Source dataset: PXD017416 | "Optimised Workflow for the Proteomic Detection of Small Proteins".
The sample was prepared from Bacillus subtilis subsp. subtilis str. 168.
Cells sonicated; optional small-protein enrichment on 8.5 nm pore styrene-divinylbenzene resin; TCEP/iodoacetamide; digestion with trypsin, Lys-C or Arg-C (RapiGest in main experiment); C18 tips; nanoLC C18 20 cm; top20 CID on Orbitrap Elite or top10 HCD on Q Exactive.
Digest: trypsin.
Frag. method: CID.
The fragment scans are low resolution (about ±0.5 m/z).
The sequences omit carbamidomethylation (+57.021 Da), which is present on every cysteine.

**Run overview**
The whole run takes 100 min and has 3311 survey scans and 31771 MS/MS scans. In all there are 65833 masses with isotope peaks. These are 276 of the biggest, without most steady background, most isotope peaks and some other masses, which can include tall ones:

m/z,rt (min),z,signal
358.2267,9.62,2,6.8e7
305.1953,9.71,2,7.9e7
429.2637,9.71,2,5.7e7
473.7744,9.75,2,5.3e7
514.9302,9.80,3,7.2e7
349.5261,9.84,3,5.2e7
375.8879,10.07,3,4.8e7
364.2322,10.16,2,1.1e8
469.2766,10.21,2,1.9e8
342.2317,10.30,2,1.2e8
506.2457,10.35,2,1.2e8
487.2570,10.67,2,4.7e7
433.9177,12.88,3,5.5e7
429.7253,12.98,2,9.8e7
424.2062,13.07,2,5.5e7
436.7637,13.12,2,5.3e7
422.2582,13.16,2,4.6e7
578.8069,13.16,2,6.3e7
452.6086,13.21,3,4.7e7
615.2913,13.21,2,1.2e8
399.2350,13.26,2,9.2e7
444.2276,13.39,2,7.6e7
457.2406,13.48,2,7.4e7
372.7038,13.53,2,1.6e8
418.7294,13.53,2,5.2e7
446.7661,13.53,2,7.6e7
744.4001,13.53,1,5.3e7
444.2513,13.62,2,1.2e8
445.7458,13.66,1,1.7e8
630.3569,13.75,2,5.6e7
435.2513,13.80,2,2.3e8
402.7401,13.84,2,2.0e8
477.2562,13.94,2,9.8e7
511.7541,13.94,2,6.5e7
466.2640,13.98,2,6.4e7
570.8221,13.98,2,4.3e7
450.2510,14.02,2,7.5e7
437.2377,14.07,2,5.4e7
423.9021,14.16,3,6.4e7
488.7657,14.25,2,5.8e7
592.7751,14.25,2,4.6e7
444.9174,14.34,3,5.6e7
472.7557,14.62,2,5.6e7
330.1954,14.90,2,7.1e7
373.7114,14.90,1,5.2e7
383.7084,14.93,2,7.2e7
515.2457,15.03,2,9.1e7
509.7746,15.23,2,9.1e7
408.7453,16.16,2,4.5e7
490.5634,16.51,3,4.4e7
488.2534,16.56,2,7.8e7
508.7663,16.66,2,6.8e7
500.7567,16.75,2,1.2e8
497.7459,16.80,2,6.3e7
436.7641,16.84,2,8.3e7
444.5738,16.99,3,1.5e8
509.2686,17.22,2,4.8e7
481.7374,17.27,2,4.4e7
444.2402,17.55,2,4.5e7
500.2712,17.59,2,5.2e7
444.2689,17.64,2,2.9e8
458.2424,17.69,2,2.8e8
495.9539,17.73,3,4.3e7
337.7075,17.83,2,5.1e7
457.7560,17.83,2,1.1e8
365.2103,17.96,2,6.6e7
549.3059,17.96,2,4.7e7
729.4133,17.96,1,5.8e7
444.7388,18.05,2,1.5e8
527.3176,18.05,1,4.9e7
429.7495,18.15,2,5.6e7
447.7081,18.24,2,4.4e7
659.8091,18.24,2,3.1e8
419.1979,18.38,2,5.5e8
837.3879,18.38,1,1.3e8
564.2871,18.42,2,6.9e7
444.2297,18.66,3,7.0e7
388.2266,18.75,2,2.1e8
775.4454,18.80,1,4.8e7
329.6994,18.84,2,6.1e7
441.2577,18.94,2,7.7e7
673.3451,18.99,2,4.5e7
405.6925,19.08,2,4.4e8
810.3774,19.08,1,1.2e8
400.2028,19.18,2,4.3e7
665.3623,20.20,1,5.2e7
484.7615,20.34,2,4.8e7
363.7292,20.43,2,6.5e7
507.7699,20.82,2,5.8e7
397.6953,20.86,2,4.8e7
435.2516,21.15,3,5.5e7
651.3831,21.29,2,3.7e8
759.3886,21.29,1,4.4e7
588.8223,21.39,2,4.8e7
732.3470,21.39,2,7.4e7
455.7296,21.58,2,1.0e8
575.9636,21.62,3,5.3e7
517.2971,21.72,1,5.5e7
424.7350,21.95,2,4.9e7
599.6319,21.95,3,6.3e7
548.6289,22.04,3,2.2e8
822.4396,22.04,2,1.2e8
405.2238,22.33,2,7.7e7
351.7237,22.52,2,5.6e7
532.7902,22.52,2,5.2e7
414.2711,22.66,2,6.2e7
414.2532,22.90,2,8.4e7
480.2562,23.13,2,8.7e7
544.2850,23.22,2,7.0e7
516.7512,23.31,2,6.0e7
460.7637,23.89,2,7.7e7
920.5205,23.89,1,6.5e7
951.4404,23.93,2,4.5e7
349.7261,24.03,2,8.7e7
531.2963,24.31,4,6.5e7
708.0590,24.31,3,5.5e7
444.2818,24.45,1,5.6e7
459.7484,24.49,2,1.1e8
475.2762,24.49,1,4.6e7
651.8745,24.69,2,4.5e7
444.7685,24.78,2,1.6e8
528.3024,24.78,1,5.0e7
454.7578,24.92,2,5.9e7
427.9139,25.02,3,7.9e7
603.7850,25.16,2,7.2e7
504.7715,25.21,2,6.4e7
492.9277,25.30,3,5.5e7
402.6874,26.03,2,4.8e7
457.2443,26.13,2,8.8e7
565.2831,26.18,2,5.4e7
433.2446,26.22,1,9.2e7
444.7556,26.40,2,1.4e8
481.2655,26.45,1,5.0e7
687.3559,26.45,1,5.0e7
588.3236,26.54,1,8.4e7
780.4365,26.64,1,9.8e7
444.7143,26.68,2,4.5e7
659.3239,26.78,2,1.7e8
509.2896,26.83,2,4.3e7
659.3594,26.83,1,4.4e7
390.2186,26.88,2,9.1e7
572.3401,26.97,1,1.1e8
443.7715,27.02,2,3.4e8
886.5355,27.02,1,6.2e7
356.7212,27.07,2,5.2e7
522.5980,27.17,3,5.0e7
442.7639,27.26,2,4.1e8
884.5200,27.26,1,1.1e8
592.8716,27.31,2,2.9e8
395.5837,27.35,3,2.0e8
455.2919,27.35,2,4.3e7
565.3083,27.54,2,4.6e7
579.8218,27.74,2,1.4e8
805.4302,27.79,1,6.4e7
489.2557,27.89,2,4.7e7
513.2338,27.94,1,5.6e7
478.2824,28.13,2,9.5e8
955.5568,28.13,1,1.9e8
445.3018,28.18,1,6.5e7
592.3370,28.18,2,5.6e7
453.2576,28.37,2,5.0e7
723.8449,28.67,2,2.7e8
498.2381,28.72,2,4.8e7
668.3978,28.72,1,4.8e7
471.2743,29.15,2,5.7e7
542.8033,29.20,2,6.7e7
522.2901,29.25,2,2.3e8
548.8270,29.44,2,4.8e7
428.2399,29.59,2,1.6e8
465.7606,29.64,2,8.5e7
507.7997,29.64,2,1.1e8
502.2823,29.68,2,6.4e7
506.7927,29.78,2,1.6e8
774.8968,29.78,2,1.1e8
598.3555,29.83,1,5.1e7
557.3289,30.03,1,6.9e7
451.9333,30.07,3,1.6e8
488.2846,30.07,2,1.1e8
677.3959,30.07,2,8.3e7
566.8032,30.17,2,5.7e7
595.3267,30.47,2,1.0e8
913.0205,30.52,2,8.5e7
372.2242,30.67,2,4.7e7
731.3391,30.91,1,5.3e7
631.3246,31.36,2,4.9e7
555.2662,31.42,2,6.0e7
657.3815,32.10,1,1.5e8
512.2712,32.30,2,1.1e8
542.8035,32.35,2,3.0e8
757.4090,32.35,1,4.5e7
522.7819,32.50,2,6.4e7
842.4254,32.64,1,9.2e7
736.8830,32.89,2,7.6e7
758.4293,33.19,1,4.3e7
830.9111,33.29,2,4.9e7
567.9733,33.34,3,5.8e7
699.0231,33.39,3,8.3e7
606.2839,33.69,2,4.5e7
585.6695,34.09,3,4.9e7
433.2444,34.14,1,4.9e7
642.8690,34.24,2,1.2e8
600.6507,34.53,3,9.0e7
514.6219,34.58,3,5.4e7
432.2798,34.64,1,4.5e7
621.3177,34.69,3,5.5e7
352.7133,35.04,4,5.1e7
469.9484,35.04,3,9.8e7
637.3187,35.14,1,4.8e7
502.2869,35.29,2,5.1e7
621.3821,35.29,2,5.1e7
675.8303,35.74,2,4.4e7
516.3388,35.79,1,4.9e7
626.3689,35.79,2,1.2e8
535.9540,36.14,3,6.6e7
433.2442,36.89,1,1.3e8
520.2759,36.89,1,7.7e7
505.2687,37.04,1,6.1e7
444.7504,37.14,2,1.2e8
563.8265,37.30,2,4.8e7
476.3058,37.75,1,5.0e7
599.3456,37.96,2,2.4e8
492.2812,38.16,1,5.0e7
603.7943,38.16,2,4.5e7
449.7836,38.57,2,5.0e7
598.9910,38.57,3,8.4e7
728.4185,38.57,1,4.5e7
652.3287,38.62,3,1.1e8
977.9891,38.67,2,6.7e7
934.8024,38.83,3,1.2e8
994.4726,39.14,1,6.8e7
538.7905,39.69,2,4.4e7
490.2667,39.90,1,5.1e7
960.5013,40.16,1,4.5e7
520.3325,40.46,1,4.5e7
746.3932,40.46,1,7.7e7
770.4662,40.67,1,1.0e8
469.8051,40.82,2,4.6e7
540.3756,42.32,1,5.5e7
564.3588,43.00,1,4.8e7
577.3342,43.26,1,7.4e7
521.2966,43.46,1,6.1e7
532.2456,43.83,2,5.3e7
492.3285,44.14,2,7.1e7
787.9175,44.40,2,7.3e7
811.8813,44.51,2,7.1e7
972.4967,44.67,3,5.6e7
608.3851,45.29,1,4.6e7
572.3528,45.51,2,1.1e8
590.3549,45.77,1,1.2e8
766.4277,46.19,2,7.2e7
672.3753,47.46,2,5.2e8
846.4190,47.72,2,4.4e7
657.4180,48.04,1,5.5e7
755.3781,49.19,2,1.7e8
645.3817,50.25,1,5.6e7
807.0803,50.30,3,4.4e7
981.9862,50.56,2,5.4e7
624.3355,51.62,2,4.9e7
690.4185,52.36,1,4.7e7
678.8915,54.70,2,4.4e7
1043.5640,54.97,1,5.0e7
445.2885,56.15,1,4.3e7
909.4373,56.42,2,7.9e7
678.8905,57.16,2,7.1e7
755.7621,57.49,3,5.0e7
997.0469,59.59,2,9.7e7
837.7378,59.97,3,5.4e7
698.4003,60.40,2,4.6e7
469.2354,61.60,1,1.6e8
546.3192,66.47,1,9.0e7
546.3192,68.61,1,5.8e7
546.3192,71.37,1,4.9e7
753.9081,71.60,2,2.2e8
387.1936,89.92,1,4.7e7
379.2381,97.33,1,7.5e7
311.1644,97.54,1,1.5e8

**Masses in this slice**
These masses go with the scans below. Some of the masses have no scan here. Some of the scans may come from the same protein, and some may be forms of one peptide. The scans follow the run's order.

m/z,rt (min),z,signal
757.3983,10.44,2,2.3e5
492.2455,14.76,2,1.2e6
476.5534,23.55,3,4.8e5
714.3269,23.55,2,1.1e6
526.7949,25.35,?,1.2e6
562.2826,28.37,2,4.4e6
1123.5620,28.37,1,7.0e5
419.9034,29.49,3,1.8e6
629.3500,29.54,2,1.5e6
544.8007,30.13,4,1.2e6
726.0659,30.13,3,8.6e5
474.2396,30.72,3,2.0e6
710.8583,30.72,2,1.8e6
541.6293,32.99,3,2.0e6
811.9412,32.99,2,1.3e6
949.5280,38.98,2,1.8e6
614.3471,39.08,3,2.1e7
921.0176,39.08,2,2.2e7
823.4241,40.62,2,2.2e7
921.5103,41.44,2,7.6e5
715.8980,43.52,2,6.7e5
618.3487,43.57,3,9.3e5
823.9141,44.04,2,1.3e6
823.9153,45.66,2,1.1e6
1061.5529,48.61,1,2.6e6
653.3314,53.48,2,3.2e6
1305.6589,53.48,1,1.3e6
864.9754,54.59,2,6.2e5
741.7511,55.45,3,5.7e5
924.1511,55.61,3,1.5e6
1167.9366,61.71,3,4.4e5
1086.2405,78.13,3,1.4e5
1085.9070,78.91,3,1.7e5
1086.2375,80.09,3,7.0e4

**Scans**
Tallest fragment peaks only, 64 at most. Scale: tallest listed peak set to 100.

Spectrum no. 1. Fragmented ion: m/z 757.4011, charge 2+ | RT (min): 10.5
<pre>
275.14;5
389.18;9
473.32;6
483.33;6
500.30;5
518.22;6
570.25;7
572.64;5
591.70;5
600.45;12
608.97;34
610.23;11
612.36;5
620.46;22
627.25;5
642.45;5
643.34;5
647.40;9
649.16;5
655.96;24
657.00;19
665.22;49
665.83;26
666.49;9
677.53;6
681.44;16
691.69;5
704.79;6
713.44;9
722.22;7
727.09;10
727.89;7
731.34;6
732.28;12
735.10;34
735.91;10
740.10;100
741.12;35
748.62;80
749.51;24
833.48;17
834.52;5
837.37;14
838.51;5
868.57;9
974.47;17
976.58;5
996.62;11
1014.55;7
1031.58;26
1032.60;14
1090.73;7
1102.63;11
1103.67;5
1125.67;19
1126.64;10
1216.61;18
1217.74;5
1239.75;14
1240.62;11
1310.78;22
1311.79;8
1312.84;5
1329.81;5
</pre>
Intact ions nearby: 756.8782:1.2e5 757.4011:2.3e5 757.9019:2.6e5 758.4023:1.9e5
Likeliest peptide: no confident match

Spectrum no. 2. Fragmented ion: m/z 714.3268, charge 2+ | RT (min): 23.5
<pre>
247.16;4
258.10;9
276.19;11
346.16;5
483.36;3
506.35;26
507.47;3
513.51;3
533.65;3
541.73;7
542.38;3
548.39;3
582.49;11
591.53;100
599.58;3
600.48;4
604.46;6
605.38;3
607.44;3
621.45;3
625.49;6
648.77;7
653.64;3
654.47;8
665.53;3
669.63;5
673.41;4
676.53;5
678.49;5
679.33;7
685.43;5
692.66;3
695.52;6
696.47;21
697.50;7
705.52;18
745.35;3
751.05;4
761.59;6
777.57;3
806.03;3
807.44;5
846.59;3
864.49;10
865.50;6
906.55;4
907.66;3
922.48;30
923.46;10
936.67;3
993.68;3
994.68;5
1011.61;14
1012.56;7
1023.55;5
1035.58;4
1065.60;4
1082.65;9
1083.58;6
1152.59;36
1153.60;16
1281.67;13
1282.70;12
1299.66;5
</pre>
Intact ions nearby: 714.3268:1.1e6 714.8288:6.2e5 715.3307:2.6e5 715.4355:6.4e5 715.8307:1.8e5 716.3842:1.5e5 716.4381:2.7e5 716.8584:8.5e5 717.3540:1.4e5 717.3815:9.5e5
Likeliest peptide: MDVAFSRDTEEK
Certainty: 99%
Source protein: Sulfite reductase [NADPH] flavoprotein alpha-component (cysJ, O32214)
Peak assignments: 247.16 [b(2)], 276.19 [y(2)], 346.16 [b(3)], 506.35 [y(4)], 507.47 [y(4) M+1], 582.49 [y(10)-H2O++], 591.53 [y(10)++], 621.45 [y(5)], 705.52 [precursor-H2O++], 777.57 [y(6)], 807.44 [b(7)], 864.49 [y(7)], 865.50 [y(7) M+1], 922.48 [b(8)], 923.46 [b(8) M+1], 1011.61 [y(8)], 1012.56 [y(8) M+1], 1023.55 [b(9)], 1065.60 [y(9)-NH3], 1082.65 [y(9)], 1083.58 [y(9) M+1], 1152.59 [b(10)], 1153.60 [b(10) M+1], 1281.67 [b(11)], 1282.70 [b(11) M+1]

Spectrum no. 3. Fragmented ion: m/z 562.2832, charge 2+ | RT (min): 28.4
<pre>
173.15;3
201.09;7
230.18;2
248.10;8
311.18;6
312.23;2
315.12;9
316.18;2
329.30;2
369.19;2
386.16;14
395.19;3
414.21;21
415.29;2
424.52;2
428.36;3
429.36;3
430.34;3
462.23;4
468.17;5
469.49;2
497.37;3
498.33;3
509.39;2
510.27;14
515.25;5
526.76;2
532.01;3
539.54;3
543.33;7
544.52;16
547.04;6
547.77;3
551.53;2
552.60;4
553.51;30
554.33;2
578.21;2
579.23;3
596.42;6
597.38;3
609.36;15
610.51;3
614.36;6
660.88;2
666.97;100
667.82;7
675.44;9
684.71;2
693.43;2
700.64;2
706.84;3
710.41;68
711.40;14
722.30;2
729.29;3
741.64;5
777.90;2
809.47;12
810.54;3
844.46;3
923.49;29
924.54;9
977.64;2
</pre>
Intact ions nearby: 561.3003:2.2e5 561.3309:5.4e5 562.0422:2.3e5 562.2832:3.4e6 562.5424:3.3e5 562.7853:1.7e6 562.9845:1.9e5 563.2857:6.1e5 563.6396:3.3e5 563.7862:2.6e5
Likeliest peptide: AENVTVDFTK
Certainty: 99%
Source protein: Dihydrolipoyl dehydrogenase (pdhD, P21880)
Peak assignments: 173.15 [a(2)], 201.09 [b(2)], 230.18 [y(2)-H2O], 248.10 [y(2)], 315.12 [b(3)], 386.16 [a(4)], 395.19 [y(3)], 414.21 [b(4)], 415.29 [b(4) M+1], 462.23 [y(8)++], 510.27 [y(4)], 515.25 [b(5)], 526.76 [y(9)++], 553.51 [precursor-H2O++], 609.36 [y(5)], 610.51 [y(5) M+1], 614.36 [b(6)], 710.41 [y(6)], 711.40 [y(6) M+1], 729.29 [b(7)], 809.47 [y(7)], 810.54 [y(7) M+1], 923.49 [y(8)], 924.54 [y(8) M+1]

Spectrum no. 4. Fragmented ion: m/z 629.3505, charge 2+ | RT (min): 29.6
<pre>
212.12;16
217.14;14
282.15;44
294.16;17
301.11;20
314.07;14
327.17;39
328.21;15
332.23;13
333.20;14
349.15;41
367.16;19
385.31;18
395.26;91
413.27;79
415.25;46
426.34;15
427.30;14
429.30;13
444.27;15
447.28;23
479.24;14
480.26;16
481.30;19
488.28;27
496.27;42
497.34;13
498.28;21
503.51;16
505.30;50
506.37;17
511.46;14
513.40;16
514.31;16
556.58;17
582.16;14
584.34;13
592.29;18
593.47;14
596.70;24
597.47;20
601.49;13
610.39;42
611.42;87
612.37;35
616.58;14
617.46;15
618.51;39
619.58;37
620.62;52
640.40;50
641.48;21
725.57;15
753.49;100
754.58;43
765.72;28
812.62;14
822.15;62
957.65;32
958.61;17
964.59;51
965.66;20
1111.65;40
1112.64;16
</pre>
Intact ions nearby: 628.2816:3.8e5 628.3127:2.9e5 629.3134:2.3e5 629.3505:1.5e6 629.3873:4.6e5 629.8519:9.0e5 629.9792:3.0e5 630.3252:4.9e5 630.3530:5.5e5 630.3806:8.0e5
Likeliest peptide: GSRPIELPNFK
Certainty: 99%
Source protein: Dihydrolipoyl dehydrogenase (pdhD, P21880)
Peak assignments: 294.16 [y(2)], 301.11 [b(3)], 488.28 [y(4)-NH3], 505.30 [y(4)], 506.37 [y(4) M+1], 511.46 [b(5)], 618.51 [y(5)], 620.62 [precursor-H2O++], 640.40 [b(6)], 641.48 [b(6) M+1], 753.49 [b(7)], 754.58 [b(7) M+1], 957.65 [y(8)], 958.61 [y(8) M+1], 964.59 [b(9)], 965.66 [b(9) M+1], 1111.65 [b(10)], 1112.64 [b(10) M+1]

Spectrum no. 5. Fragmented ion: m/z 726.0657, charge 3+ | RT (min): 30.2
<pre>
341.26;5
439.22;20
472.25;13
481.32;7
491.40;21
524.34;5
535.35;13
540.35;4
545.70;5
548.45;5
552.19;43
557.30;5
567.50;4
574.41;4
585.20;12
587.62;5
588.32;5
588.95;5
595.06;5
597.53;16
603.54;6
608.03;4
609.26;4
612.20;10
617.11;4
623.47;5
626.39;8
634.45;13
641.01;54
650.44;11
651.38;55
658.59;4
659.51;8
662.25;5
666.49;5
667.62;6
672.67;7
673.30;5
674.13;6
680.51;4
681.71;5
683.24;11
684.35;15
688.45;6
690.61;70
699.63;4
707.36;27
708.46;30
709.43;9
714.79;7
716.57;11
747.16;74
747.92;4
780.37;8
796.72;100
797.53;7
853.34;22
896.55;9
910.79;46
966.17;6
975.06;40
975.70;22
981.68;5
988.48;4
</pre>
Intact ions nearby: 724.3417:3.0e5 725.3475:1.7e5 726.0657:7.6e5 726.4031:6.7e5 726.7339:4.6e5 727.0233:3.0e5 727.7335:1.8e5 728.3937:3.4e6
Likeliest peptide: NLEDIVIVSPDHGGVTRARK
Certainty: 99%
Source protein: Ribose-phosphate pyrophosphokinase (prs, P14193)
Peak assignments: 472.25 [b(4)], 491.40 [y(9)++], 585.20 [b(5)], 597.53 [y(11)++], 641.01 [y(12)++], 650.44 [y(18)+++], 684.35 [b(6)], 690.61 [y(13)++], 747.16 [y(14)++], 796.72 [y(15)++], 853.34 [y(16)++], 896.55 [b(8)], 910.79 [y(17)++], 975.06 [y(18)++], 981.68 [y(9)]

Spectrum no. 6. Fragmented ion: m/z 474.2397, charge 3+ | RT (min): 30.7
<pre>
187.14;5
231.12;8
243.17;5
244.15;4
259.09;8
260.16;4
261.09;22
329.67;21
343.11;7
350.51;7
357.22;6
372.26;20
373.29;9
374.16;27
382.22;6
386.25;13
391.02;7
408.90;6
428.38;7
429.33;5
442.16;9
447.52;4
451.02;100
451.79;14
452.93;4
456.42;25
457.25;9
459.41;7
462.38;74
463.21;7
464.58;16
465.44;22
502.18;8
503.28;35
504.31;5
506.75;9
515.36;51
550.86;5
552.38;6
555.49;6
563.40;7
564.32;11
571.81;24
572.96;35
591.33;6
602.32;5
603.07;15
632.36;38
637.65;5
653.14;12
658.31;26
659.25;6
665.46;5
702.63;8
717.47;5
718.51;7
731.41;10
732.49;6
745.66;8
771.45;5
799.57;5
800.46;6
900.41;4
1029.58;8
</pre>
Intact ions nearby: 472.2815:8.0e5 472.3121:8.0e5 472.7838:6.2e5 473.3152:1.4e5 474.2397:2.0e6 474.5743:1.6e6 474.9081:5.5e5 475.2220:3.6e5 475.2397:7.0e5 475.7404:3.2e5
Likeliest peptide: EFDQRLEELGGK
Certainty: 99%
Source protein: Sulfite reductase [NADPH] flavoprotein alpha-component (cysJ, O32214)
Peak assignments: 259.09 [b(2)-H2O], 261.09 [y(3)], 357.22 [y(4)-NH3], 374.16 [y(4)], 386.25 [b(6)-H2O++], 451.02 [y(8)++ or b(7)-H2O++], 502.18 [b(4)-H2O], 503.28 [y(5)], 504.31 [y(5) M+1], 515.36 [y(9)++], 571.81 [b(9)-H2O++], 572.96 [y(10)++], 632.36 [y(6)], 658.31 [b(5)-H2O], 900.41 [b(7)-H2O], 1029.58 [y(9)]

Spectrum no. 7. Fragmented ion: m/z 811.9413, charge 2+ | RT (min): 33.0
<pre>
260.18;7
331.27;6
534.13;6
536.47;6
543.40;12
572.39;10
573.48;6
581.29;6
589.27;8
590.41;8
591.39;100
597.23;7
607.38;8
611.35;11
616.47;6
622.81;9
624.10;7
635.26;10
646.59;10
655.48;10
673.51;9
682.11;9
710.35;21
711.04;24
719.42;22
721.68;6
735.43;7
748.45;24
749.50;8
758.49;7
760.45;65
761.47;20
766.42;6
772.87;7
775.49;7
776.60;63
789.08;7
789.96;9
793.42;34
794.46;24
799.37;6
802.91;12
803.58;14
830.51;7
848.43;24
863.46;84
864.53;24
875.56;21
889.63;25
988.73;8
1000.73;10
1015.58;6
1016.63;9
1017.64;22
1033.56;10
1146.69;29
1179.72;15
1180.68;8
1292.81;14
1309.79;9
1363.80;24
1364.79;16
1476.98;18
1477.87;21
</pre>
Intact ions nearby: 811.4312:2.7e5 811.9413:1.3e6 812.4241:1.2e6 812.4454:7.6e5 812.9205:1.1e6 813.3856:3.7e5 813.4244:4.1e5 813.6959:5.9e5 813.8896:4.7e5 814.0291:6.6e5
Likeliest peptide: YSERVLN(deam)STGALALK
Certainty: 99%
Source protein: Dihydrolipoyl dehydrogenase (pdhD, P21880)
Peak assignments: 260.18 [y(2)], 331.27 [y(3)], 536.47 [b(4)], 572.39 [y(6)], 590.41 [b(11)++], 607.38 [a(5)], 622.81 [y(12)++], 635.26 [b(5)], 655.48 [y(7)-H2O], 673.51 [y(7)], 721.68 [y(14)-H2O++], 748.45 [b(6)], 749.50 [b(6) M+1], 760.45 [y(8)], 761.47 [y(8) M+1], 802.91 [precursor-H2O++], 863.46 [b(7)], 864.53 [b(7) M+1], 875.56 [y(9)], 988.73 [y(10)], 1033.56 [b(9)-H2O], 1179.72 [b(11)], 1180.68 [b(11) M+1], 1292.81 [b(12)], 1363.80 [b(13)], 1364.79 [b(13) M+1], 1476.98 [b(14)]

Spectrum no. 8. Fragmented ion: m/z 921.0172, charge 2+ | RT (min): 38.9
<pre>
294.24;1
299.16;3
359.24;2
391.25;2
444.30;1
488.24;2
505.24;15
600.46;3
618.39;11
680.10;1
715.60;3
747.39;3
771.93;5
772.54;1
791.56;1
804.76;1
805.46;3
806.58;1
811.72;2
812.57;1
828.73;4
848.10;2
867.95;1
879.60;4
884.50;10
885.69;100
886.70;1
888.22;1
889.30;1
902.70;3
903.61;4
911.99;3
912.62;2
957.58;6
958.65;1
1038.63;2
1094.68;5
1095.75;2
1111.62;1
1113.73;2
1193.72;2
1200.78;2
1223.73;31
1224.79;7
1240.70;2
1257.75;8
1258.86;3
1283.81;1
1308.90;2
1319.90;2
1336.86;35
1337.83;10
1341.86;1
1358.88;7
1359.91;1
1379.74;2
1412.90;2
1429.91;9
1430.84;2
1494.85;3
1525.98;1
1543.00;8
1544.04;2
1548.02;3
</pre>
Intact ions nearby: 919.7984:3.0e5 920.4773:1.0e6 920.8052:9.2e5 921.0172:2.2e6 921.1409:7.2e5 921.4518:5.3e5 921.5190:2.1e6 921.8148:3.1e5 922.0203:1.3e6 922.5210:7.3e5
Compared with scan 4, the neutral mass is about 583.33 Da heavier. Shared peaks include that scan's y(2), y(4), y(5) and y(8). Shifted by that mass: that scan's b(3) to 884.50 (b(9) here), b(5) to 1094.68 (b(11) here), b(6) to 1223.73 (b(12) here), b(7) to 1336.86 (b(13) here), b(9) to 1548.02 (b(15) here).
Likeliest peptide: NAIIATGSRPIELPNFK
Certainty: 99%
Source protein: Dihydrolipoyl dehydrogenase (pdhD, P21880)
Peak assignments: 294.24 [y(2)], 299.16 [b(3)], 488.24 [y(4)-NH3], 505.24 [y(4)], 600.46 [y(5)-H2O], 618.39 [y(5)], 715.60 [y(13)++], 747.39 [y(6)], 771.93 [y(14)++], 828.73 [y(15)++], 848.10 [b(16)++], 884.50 [b(9)], 911.99 [precursor-H2O++], 957.58 [y(8)], 958.65 [y(8) M+1], 1094.68 [b(11)], 1113.73 [y(9)], 1200.78 [y(10)], 1223.73 [b(12)], 1224.79 [b(12) M+1], 1257.75 [y(11)], 1258.86 [y(11) M+1], 1308.90 [a(13)], 1336.86 [b(13)], 1337.83 [b(13) M+1], 1358.88 [y(12)], 1359.91 [y(12) M+1], 1429.91 [y(13)], 1430.84 [y(13) M+1], 1543.00 [y(14)], 1544.04 [y(14) M+1], 1548.02 [b(15)]

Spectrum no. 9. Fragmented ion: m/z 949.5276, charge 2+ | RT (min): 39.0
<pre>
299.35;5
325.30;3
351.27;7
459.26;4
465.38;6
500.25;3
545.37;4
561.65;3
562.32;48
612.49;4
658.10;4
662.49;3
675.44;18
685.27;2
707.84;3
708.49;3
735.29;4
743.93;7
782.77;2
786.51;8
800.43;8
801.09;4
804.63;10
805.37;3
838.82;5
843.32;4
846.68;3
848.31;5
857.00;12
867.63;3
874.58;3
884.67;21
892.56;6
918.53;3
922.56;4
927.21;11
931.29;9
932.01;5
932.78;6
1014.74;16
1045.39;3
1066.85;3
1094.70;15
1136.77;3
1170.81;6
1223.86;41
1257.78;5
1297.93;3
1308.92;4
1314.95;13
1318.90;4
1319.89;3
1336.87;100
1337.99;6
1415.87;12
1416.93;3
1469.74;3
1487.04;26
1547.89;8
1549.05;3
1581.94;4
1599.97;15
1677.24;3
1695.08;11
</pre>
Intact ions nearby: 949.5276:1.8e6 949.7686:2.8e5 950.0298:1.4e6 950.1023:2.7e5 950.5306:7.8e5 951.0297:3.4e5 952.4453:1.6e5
Likeliest peptide: unassigned

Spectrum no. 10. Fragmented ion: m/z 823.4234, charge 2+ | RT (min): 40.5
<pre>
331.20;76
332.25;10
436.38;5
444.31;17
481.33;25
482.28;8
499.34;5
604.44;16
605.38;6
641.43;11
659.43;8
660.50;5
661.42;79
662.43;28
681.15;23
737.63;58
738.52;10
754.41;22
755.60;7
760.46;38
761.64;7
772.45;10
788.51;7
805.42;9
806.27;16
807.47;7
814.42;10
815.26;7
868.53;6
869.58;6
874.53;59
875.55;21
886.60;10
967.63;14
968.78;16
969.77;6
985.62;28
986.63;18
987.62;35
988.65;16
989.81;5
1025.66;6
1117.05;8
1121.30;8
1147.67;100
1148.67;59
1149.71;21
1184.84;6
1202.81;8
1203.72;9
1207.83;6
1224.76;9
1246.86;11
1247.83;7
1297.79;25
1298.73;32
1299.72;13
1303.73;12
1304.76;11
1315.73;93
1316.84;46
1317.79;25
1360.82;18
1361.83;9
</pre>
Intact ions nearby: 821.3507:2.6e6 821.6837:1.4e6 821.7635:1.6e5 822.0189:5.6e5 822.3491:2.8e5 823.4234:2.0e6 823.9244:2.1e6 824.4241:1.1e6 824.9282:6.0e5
Likeliest peptide: ATLGGVCLNVGCIPSK
Certainty: 99%
Source protein: Dihydrolipoyl dehydrogenase (pdhD, P21880)
Peak assignments: 331.20 [y(3)], 444.31 [y(4)], 481.33 [b(6)-H2O], 482.28 [b(6)-H2O M+1], 499.34 [b(6)], 604.44 [y(5)], 605.38 [y(5) M+1], 641.43 [b(7)-H2O], 659.43 [b(7)], 661.42 [y(6)], 662.43 [y(6) M+1], 681.15 [y(13)++], 737.63 [y(14)++], 754.41 [b(8)-H2O], 755.60 [b(8)-H2O M+1], 760.46 [y(7)], 761.64 [y(7) M+1], 772.45 [b(8)], 814.42 [precursor-H2O++], 868.53 [b(9)-H2O], 874.53 [y(8)], 875.55 [y(8) M+1], 886.60 [b(9)], 967.63 [b(10)-H2O], 985.62 [b(10)], 986.63 [b(10) M+1], 987.62 [y(9)], 988.65 [y(9) M+1], 1025.66 [b(11)-NH3], 1147.67 [y(10)], 1148.67 [y(10) M+1], 1246.86 [y(11)], 1247.83 [y(11) M+1], 1297.79 [b(13)-H2O], 1298.73 [b(13)-NH3], 1299.72 [b(13)-NH3 M+1], 1303.73 [y(12)], 1304.76 [y(12) M+1], 1315.73 [b(13)], 1316.84 [b(13) M+1], 1360.82 [y(13)], 1361.83 [y(13) M+1]

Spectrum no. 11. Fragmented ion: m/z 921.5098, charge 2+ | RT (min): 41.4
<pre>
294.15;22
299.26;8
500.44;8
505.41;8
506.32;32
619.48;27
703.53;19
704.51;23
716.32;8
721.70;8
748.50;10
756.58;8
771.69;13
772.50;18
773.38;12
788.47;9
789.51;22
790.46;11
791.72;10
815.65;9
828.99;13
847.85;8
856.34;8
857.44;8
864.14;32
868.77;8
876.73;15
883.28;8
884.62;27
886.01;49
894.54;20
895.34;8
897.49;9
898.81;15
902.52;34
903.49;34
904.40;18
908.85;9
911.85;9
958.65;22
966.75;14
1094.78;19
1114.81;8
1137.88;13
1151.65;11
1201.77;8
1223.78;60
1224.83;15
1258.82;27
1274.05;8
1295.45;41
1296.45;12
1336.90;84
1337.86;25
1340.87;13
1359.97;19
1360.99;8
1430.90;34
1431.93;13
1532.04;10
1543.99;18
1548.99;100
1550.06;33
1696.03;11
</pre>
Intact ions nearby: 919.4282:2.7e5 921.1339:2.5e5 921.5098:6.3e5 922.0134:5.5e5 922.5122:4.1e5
Relative to scan 8, this peptide measures about 0.99 Da heavier. The peaks in common include that scan's b(3), b(9), b(11), b(12) and b(13).
Likeliest peptide: NAIIATGSRPIELPN(deam)FK
Certainty: 99%
Source protein: Dihydrolipoyl dehydrogenase (pdhD, P21880)
Peak assignments: 299.26 [b(3)], 506.32 [y(4)], 619.48 [y(5)], 716.32 [y(13)++], 748.50 [y(6)], 772.50 [y(14)++], 884.62 [b(9)], 958.65 [y(8)], 1094.78 [b(11)], 1114.81 [y(9)], 1201.77 [y(10)], 1223.78 [b(12)], 1224.83 [b(12) M+1], 1258.82 [y(11)], 1336.90 [b(13)], 1337.86 [b(13) M+1], 1359.97 [y(12)], 1360.99 [y(12) M+1], 1430.90 [y(13)], 1431.93 [y(13) M+1], 1532.04 [b(15)-NH3], 1543.99 [y(14)], 1548.99 [b(15)], 1550.06 [b(15) M+1], 1696.03 [b(16)]

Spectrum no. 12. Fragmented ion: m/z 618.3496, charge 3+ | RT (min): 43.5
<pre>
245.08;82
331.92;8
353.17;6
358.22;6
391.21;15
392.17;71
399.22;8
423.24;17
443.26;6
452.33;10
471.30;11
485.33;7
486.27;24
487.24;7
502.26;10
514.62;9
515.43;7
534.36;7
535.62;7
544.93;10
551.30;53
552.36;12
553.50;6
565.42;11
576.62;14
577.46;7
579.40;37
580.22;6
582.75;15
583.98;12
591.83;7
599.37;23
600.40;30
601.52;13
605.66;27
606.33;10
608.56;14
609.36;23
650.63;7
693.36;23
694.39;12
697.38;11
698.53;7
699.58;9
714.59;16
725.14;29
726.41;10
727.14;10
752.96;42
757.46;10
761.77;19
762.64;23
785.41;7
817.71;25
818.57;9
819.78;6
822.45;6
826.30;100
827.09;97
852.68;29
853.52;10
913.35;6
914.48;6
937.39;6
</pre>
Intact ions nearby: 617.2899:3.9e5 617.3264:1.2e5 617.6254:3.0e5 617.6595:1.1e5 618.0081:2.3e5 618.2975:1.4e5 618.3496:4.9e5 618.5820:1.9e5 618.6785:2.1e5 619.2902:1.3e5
Likeliest peptide: unassigned

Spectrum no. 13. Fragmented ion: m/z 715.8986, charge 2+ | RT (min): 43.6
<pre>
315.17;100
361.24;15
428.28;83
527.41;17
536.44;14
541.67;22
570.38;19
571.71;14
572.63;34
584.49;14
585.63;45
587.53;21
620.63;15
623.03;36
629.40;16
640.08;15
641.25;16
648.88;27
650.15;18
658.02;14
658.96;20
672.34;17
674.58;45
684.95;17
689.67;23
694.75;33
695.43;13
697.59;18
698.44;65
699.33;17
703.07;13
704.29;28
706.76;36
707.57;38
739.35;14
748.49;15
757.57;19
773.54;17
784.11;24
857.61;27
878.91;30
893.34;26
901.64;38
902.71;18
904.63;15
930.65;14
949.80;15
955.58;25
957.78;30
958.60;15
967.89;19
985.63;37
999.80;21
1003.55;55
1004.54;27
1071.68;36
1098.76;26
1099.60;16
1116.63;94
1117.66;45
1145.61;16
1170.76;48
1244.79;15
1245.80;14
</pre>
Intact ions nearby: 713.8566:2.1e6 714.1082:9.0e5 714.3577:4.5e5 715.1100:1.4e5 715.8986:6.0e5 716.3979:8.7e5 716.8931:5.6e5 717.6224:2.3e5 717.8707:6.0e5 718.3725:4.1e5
Likeliest peptide: SVVDEQVFVIPAK
Certainty: 99%
Source protein: Protein YloV (yloV, O34751)
Peak assignments: 315.17 [y(3)], 428.28 [y(4)], 527.41 [y(5)], 623.03 [y(11)++], 641.25 [b(6)-NH3], 674.58 [y(6)], 706.76 [precursor-H2O++], 739.35 [b(7)-H2O], 773.54 [y(7)], 901.64 [y(8)], 902.71 [y(8) M+1], 1003.55 [b(9)], 1004.54 [b(9) M+1], 1116.63 [b(10)], 1117.66 [b(10) M+1], 1145.61 [y(10)], 1244.79 [y(11)], 1245.80 [y(11) M+1]

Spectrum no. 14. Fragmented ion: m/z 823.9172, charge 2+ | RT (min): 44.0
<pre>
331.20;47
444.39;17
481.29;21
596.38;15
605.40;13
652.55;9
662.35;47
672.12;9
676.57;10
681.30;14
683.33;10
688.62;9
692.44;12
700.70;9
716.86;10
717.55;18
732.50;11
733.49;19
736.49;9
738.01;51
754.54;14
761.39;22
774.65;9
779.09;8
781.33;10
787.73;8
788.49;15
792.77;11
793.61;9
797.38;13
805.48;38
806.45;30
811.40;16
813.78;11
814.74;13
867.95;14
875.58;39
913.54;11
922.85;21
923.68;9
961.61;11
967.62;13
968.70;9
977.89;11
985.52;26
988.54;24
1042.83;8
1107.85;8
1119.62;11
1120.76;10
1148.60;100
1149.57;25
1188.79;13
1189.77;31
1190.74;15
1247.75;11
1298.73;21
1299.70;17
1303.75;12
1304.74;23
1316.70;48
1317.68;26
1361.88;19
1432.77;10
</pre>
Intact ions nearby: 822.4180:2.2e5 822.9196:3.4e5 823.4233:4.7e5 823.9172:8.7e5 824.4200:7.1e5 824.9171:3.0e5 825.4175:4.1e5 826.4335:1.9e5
Likeliest peptide: unassigned

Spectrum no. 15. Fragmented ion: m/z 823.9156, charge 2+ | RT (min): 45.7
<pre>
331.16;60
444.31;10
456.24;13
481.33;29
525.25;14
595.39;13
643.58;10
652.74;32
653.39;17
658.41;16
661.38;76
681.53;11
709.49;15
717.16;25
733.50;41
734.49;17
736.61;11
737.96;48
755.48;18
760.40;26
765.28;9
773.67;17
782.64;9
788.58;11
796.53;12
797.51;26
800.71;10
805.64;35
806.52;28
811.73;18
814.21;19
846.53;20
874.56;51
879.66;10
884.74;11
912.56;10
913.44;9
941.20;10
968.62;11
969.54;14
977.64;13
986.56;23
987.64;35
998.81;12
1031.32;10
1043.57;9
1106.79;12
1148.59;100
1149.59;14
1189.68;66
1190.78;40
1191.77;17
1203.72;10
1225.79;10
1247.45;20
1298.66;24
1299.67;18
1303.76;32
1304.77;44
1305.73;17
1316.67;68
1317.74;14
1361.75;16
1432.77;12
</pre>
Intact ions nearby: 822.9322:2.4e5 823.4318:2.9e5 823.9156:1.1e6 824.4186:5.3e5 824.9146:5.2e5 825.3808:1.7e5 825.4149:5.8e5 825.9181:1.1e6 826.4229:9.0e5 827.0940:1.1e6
Likeliest peptide: no reliable match

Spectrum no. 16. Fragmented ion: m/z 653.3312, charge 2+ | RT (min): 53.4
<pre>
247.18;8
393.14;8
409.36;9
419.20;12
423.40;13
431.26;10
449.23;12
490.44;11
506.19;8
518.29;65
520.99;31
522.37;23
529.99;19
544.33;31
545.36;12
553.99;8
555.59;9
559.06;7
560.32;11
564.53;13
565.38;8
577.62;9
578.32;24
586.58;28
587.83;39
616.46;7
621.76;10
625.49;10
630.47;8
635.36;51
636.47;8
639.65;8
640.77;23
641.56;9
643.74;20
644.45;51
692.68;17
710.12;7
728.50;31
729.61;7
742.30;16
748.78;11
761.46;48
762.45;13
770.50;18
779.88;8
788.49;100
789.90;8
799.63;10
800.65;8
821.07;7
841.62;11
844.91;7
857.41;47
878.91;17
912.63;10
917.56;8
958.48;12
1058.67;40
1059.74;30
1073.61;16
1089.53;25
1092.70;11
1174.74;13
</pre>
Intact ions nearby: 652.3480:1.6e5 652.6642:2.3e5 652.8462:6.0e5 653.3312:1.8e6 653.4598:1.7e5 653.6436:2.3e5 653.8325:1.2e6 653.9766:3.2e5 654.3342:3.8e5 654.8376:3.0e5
Likeliest peptide: VVGDFPIETDTL
Certainty: 99%
Source protein: Dihydrolipoyl dehydrogenase (pdhD, P21880)
Peak assignments: 431.26 [y(4)-H2O], 449.23 [y(4)], 518.29 [b(5)], 560.32 [y(5)-H2O], 578.32 [y(5)], 644.45 [precursor-H2O++], 728.50 [b(7)], 729.61 [b(7) M+1], 770.50 [y(7)-H2O], 788.49 [y(7)], 857.41 [b(8)], 917.56 [y(8)-H2O], 958.48 [b(9)], 1073.61 [b(10)], 1089.53 [y(10)-H2O], 1174.74 [b(11)]

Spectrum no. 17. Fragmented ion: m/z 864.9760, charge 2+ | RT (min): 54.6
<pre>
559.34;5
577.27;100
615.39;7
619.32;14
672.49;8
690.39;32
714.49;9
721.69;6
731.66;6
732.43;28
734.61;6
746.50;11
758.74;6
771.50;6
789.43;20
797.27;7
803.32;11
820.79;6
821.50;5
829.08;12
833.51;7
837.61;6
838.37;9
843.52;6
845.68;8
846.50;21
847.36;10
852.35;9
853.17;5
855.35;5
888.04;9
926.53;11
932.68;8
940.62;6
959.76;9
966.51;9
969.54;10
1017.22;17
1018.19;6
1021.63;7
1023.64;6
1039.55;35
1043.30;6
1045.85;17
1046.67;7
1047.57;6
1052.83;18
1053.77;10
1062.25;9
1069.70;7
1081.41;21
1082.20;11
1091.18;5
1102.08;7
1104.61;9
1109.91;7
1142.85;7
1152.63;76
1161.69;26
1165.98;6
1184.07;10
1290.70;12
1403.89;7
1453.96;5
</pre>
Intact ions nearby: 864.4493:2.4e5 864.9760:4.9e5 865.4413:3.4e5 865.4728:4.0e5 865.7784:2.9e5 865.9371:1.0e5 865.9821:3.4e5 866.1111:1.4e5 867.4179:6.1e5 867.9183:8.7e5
Likeliest peptide: LVILEGGDEILPGFEK
Certainty: 99%
Source protein: Dihydrolipoyl dehydrogenase (pdhD, P21880)
Peak assignments: 559.34 [y(5)-H2O], 577.27 [y(5)], 690.39 [y(6)], 803.32 [y(7)], 926.53 [b(9)], 1021.63 [b(10)-H2O], 1039.55 [b(10)], 1104.61 [y(10)], 1152.63 [b(11)], 1161.69 [y(11)], 1290.70 [y(12)]

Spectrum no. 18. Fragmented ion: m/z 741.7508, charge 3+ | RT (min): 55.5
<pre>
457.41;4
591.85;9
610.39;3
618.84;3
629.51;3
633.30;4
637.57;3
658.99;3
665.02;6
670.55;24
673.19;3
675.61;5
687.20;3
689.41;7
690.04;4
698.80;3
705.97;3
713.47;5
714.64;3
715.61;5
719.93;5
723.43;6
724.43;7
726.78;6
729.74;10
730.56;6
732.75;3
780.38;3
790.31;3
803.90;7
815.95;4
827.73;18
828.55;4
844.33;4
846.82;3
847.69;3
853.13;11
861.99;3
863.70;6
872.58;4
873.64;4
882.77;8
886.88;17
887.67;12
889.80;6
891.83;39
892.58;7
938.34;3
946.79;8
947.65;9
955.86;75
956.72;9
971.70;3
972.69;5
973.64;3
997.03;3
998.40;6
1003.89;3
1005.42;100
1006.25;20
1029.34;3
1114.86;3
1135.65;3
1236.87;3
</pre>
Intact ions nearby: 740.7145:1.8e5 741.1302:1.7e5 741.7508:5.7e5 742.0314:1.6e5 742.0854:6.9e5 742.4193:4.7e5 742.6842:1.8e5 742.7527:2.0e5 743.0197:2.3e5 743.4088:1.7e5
Likeliest peptide: TLVQQYLLADSGELYRLIK
Certainty: 90%
Source protein: Putative RNase YutE (yutE, O32126)
Peak assignments: 670.55 [y(17)+++], 689.41 [y(12)++], 827.73 [y(14)++], 882.77 [y(15)-H2O++], 891.83 [y(15)++], 955.86 [y(16)++], 1005.42 [y(17)++]

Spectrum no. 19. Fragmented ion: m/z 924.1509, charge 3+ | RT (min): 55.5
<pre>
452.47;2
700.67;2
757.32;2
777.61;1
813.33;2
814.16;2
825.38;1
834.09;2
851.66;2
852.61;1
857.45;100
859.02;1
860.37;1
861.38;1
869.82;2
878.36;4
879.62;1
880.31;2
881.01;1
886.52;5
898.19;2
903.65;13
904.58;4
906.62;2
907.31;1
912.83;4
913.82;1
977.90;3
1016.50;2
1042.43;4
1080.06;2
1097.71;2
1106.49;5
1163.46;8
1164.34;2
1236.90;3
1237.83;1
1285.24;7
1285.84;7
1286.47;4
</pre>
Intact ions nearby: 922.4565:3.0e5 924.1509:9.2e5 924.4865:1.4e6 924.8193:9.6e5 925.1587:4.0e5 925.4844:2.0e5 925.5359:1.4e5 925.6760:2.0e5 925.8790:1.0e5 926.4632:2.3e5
Likeliest peptide: NSPFNQEQAELLNRLLPTLTESQK
Certainty: 99%
Source protein: Sulfite reductase [NADPH] flavoprotein alpha-component (cysJ, O32214)
Peak assignments: 757.32 [y(13)++], 857.45 [y(22)+++], 903.65 [y(8)], 904.58 [y(8) M+1], 977.90 [y(17)++], 1042.43 [y(18)++], 1106.49 [y(19)++], 1163.46 [y(20)++], 1236.90 [y(21)++], 1285.24 [y(22)++], 1285.84 [y(11)]

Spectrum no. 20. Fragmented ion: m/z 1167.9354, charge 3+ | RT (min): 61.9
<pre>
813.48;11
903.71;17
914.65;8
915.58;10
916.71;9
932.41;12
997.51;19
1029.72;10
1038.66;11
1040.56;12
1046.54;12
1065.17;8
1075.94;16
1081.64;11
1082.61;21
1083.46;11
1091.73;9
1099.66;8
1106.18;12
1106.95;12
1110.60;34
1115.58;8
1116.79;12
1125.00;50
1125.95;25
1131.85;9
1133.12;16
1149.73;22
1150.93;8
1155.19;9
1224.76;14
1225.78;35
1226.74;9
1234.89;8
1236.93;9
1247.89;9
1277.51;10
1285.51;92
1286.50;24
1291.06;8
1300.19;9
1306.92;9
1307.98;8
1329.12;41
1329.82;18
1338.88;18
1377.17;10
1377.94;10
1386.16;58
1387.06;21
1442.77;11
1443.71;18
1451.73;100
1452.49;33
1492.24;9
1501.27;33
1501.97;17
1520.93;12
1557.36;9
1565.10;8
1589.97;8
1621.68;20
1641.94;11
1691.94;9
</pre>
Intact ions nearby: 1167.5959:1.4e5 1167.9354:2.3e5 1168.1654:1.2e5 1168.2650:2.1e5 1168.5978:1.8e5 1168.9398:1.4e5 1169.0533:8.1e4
Likeliest peptide: MQLQVMNSPFN(deam)QEQAELLNRLLPTLTESQK
Certainty: 55%
Runners-up: MQLQVMNSPFNQEQAELLN(deam)RLLPTLTESQK 10%; MQLQVMNSPFNQEQ(deam)AELLNRLLPTLTESQK 10%; MQLQVMNSPFNQ(deam)EQAELLNRLLPTLTESQK 10%; other 15%
Source protein: Sulfite reductase [NADPH] flavoprotein alpha-component (cysJ, O32214)
Peak assignments for the leading candidate: 813.48 [y(14)++], 932.41 [b(8)], 1106.18 [y(19)++], 1285.51 [y(11) or y(22)++], 1300.19 [b(22)++], 1329.12 [y(23)++], 1386.16 [y(24)++], 1451.73 [y(25)++], 1501.27 [y(26)++], 1565.10 [y(27)++]

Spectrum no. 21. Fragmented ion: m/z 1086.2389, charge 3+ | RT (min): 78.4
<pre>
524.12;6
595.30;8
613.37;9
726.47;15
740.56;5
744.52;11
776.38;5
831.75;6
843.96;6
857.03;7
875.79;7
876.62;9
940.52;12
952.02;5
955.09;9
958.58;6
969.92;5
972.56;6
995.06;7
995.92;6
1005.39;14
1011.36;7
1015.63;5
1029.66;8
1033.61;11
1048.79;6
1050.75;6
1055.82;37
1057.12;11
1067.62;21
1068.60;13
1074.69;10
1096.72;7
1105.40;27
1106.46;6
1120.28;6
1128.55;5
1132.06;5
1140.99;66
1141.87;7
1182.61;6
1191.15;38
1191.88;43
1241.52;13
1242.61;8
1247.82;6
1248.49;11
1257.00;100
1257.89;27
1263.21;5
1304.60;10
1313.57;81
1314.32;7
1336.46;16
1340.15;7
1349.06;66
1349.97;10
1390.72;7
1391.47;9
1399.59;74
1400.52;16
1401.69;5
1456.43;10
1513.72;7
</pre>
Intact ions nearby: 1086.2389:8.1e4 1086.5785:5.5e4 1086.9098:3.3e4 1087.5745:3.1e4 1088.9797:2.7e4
Likeliest peptide: ETDITALMTAVTEEAEASLN(deam)RTPELLPVLK
Certainty: 40%
Runners-up: ETDITALMTAVTEEAEASLNRTPELLPVLK isolated at M+1 40%; other 20%
Source protein: Protein YloV (yloV, O34751), if the peptide is right
Peak assignments for the leading candidate: 613.37 [b(6)-H2O], 726.47 [b(7)-H2O], 744.52 [b(7)], 876.62 [y(16)++], 958.58 [b(9)-H2O], 1005.39 [y(18)++], 1055.82 [y(19)++], 1105.40 [y(20)++], 1128.55 [b(11)-H2O], 1140.99 [y(21)++], 1191.88 [y(22)++], 1257.00 [y(23)++], 1313.57 [y(24)++], 1349.06 [y(25)++], 1399.59 [y(26)++], 1456.43 [y(27)++], 1513.72 [y(28)++]

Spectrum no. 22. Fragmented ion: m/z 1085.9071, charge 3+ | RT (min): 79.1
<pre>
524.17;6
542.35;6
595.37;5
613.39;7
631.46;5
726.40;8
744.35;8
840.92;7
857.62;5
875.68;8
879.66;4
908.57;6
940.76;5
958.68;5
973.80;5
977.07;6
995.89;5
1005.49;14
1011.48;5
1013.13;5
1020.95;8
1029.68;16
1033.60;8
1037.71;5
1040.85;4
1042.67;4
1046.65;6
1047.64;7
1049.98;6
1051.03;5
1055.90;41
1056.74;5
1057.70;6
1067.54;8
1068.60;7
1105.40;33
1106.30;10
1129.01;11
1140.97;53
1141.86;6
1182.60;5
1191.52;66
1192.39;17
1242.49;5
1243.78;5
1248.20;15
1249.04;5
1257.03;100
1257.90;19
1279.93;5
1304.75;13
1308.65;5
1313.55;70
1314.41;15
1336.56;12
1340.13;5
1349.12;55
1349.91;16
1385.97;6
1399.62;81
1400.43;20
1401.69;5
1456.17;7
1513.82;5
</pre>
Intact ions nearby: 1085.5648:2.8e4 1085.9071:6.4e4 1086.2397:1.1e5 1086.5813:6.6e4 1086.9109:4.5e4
Likeliest peptide: ETDITALMTAVTEEAEASLNRTPELLPVLK
Certainty: 99%
Source protein: Protein YloV (yloV, O34751)
Peak assignments: 726.40 [b(7)-H2O], 744.35 [b(7)], 908.57 [y(8)], 940.76 [y(17)++], 1005.49 [y(18)++], 1029.68 [b(10)-H2O], 1047.64 [b(10)], 1055.90 [y(19)++], 1105.40 [y(20)++], 1140.97 [y(21)++], 1191.52 [y(22)++], 1257.03 [y(23)++], 1279.93 [y(11)], 1313.55 [y(24)++], 1349.12 [y(25)++], 1399.62 [y(26)++]

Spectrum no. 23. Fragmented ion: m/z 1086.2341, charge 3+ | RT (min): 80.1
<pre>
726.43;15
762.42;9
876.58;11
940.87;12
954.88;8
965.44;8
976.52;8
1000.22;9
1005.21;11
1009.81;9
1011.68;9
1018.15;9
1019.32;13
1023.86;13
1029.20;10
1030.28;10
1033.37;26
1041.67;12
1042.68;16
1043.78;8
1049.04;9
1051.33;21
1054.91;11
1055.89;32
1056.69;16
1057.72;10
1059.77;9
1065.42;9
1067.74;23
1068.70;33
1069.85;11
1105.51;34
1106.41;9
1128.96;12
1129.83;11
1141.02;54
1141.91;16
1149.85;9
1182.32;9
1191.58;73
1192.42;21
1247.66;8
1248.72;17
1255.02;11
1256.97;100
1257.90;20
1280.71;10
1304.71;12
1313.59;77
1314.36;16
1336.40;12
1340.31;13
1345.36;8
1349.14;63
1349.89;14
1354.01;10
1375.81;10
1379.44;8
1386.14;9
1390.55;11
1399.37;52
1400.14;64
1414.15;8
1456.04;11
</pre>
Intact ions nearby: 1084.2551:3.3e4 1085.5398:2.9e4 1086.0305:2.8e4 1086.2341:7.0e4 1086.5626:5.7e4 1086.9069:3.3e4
Compared with scan 22, the neutral mass is about 0.98 Da heavier. Shared peaks include that scan's y(19)++, y(20)++, y(21)++, y(22)++, y(23)++, y(24)++ and y(25)++.
Likeliest peptide: ETDITALMTAVTEEAEASLN(deam)RTPELLPVLK
Certainty: 80%
Runners-up: other 20%
Source protein: Protein YloV (yloV, O34751), if the peptide is right
Peak assignments: 726.43 [b(7)-H2O], 976.52 [b(9)], 1009.81 [y(9) or y(28)+++], 1055.89 [y(19)++], 1105.51 [y(20)++], 1141.02 [y(21)++], 1191.58 [y(22)++], 1247.66 [b(12)], 1256.97 [y(23)++], 1280.71 [y(11)], 1313.59 [y(24)++], 1349.14 [y(25)++], 1375.81 [y(12)-H2O], 1400.14 [y(26)++]

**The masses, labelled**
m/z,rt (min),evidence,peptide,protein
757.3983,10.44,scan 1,unassigned,-
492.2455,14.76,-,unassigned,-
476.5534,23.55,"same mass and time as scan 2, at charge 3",MDVAFSRDTEEK,cysJ
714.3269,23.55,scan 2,MDVAFSRDTEEK,cysJ
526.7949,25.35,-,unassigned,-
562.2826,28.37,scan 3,AENVTVDFTK,pdhD
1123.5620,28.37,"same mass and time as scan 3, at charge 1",AENVTVDFTK,pdhD
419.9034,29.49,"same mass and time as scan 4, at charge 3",GSRPIELPNFK,pdhD
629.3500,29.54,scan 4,GSRPIELPNFK,pdhD
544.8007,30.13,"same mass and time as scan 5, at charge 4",NLEDIVIVSPDHGGVTRARK,prs
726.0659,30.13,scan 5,NLEDIVIVSPDHGGVTRARK,prs
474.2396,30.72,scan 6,EFDQRLEELGGK,cysJ
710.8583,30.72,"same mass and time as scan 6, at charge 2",EFDQRLEELGGK,cysJ
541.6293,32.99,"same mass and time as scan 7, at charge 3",YSERVLN(deam)STGALALK,pdhD
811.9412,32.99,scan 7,YSERVLN(deam)STGALALK,pdhD
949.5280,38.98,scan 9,unassigned,-
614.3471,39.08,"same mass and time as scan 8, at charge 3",NAIIATGSRPIELPNFK,pdhD
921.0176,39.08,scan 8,NAIIATGSRPIELPNFK,pdhD
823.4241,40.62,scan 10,ATLGGVCLNVGCIPSK,pdhD
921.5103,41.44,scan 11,NAIIATGSRPIELPN(deam)FK,pdhD
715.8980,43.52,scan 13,SVVDEQVFVIPAK,yloV
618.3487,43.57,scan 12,unassigned,-
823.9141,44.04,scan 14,unassigned,-
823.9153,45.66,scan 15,unassigned,-
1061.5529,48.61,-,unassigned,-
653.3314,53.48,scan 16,VVGDFPIETDTL,pdhD
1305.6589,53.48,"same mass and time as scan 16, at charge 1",VVGDFPIETDTL,pdhD
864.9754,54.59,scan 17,LVILEGGDEILPGFEK,pdhD
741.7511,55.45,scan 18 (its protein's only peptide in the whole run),TLVQQYLLADSGELYRLIK,yutE (rests on one peptide)
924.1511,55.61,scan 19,NSPFNQEQAELLNRLLPTLTESQK,cysJ
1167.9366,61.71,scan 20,MQLQVMNSPFN(deam)QEQAELLNRLLPTLTESQK (uncertain),cysJ
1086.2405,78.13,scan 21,ETDITALMTAVTEEAEASLN(deam)RTPELLPVLK (only a guess),"yloV, if the peptide is right"
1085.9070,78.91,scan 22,ETDITALMTAVTEEAEASLNRTPELLPVLK,yloV
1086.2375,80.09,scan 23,ETDITALMTAVTEEAEASLN(deam)RTPELLPVLK (uncertain),"yloV, if the peptide is right"

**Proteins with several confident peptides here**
- Scans 2, 6, 19 and 20: 4 peptides of Sulfite reductase [NADPH] flavoprotein alpha-component (cysJ, O32214). These scans cover residues 1-30, 171-182 and 520-531 of its 605 residues.
- Scans 3, 4, 7, 8, 10, 11, 16 and 17: 7 peptides of Dihydrolipoyl dehydrogenase (pdhD, P21880). These scans cover residues 2-13, 41-56, 78-87, 142-173 and 202-217 of its 470 residues.
- Scans 13 and 22: 2 peptides of Protein YloV (yloV, O34751). These scans cover residues 151-180 and 405-417 of its 553 residues. Scans 21 and 23 may belong here too.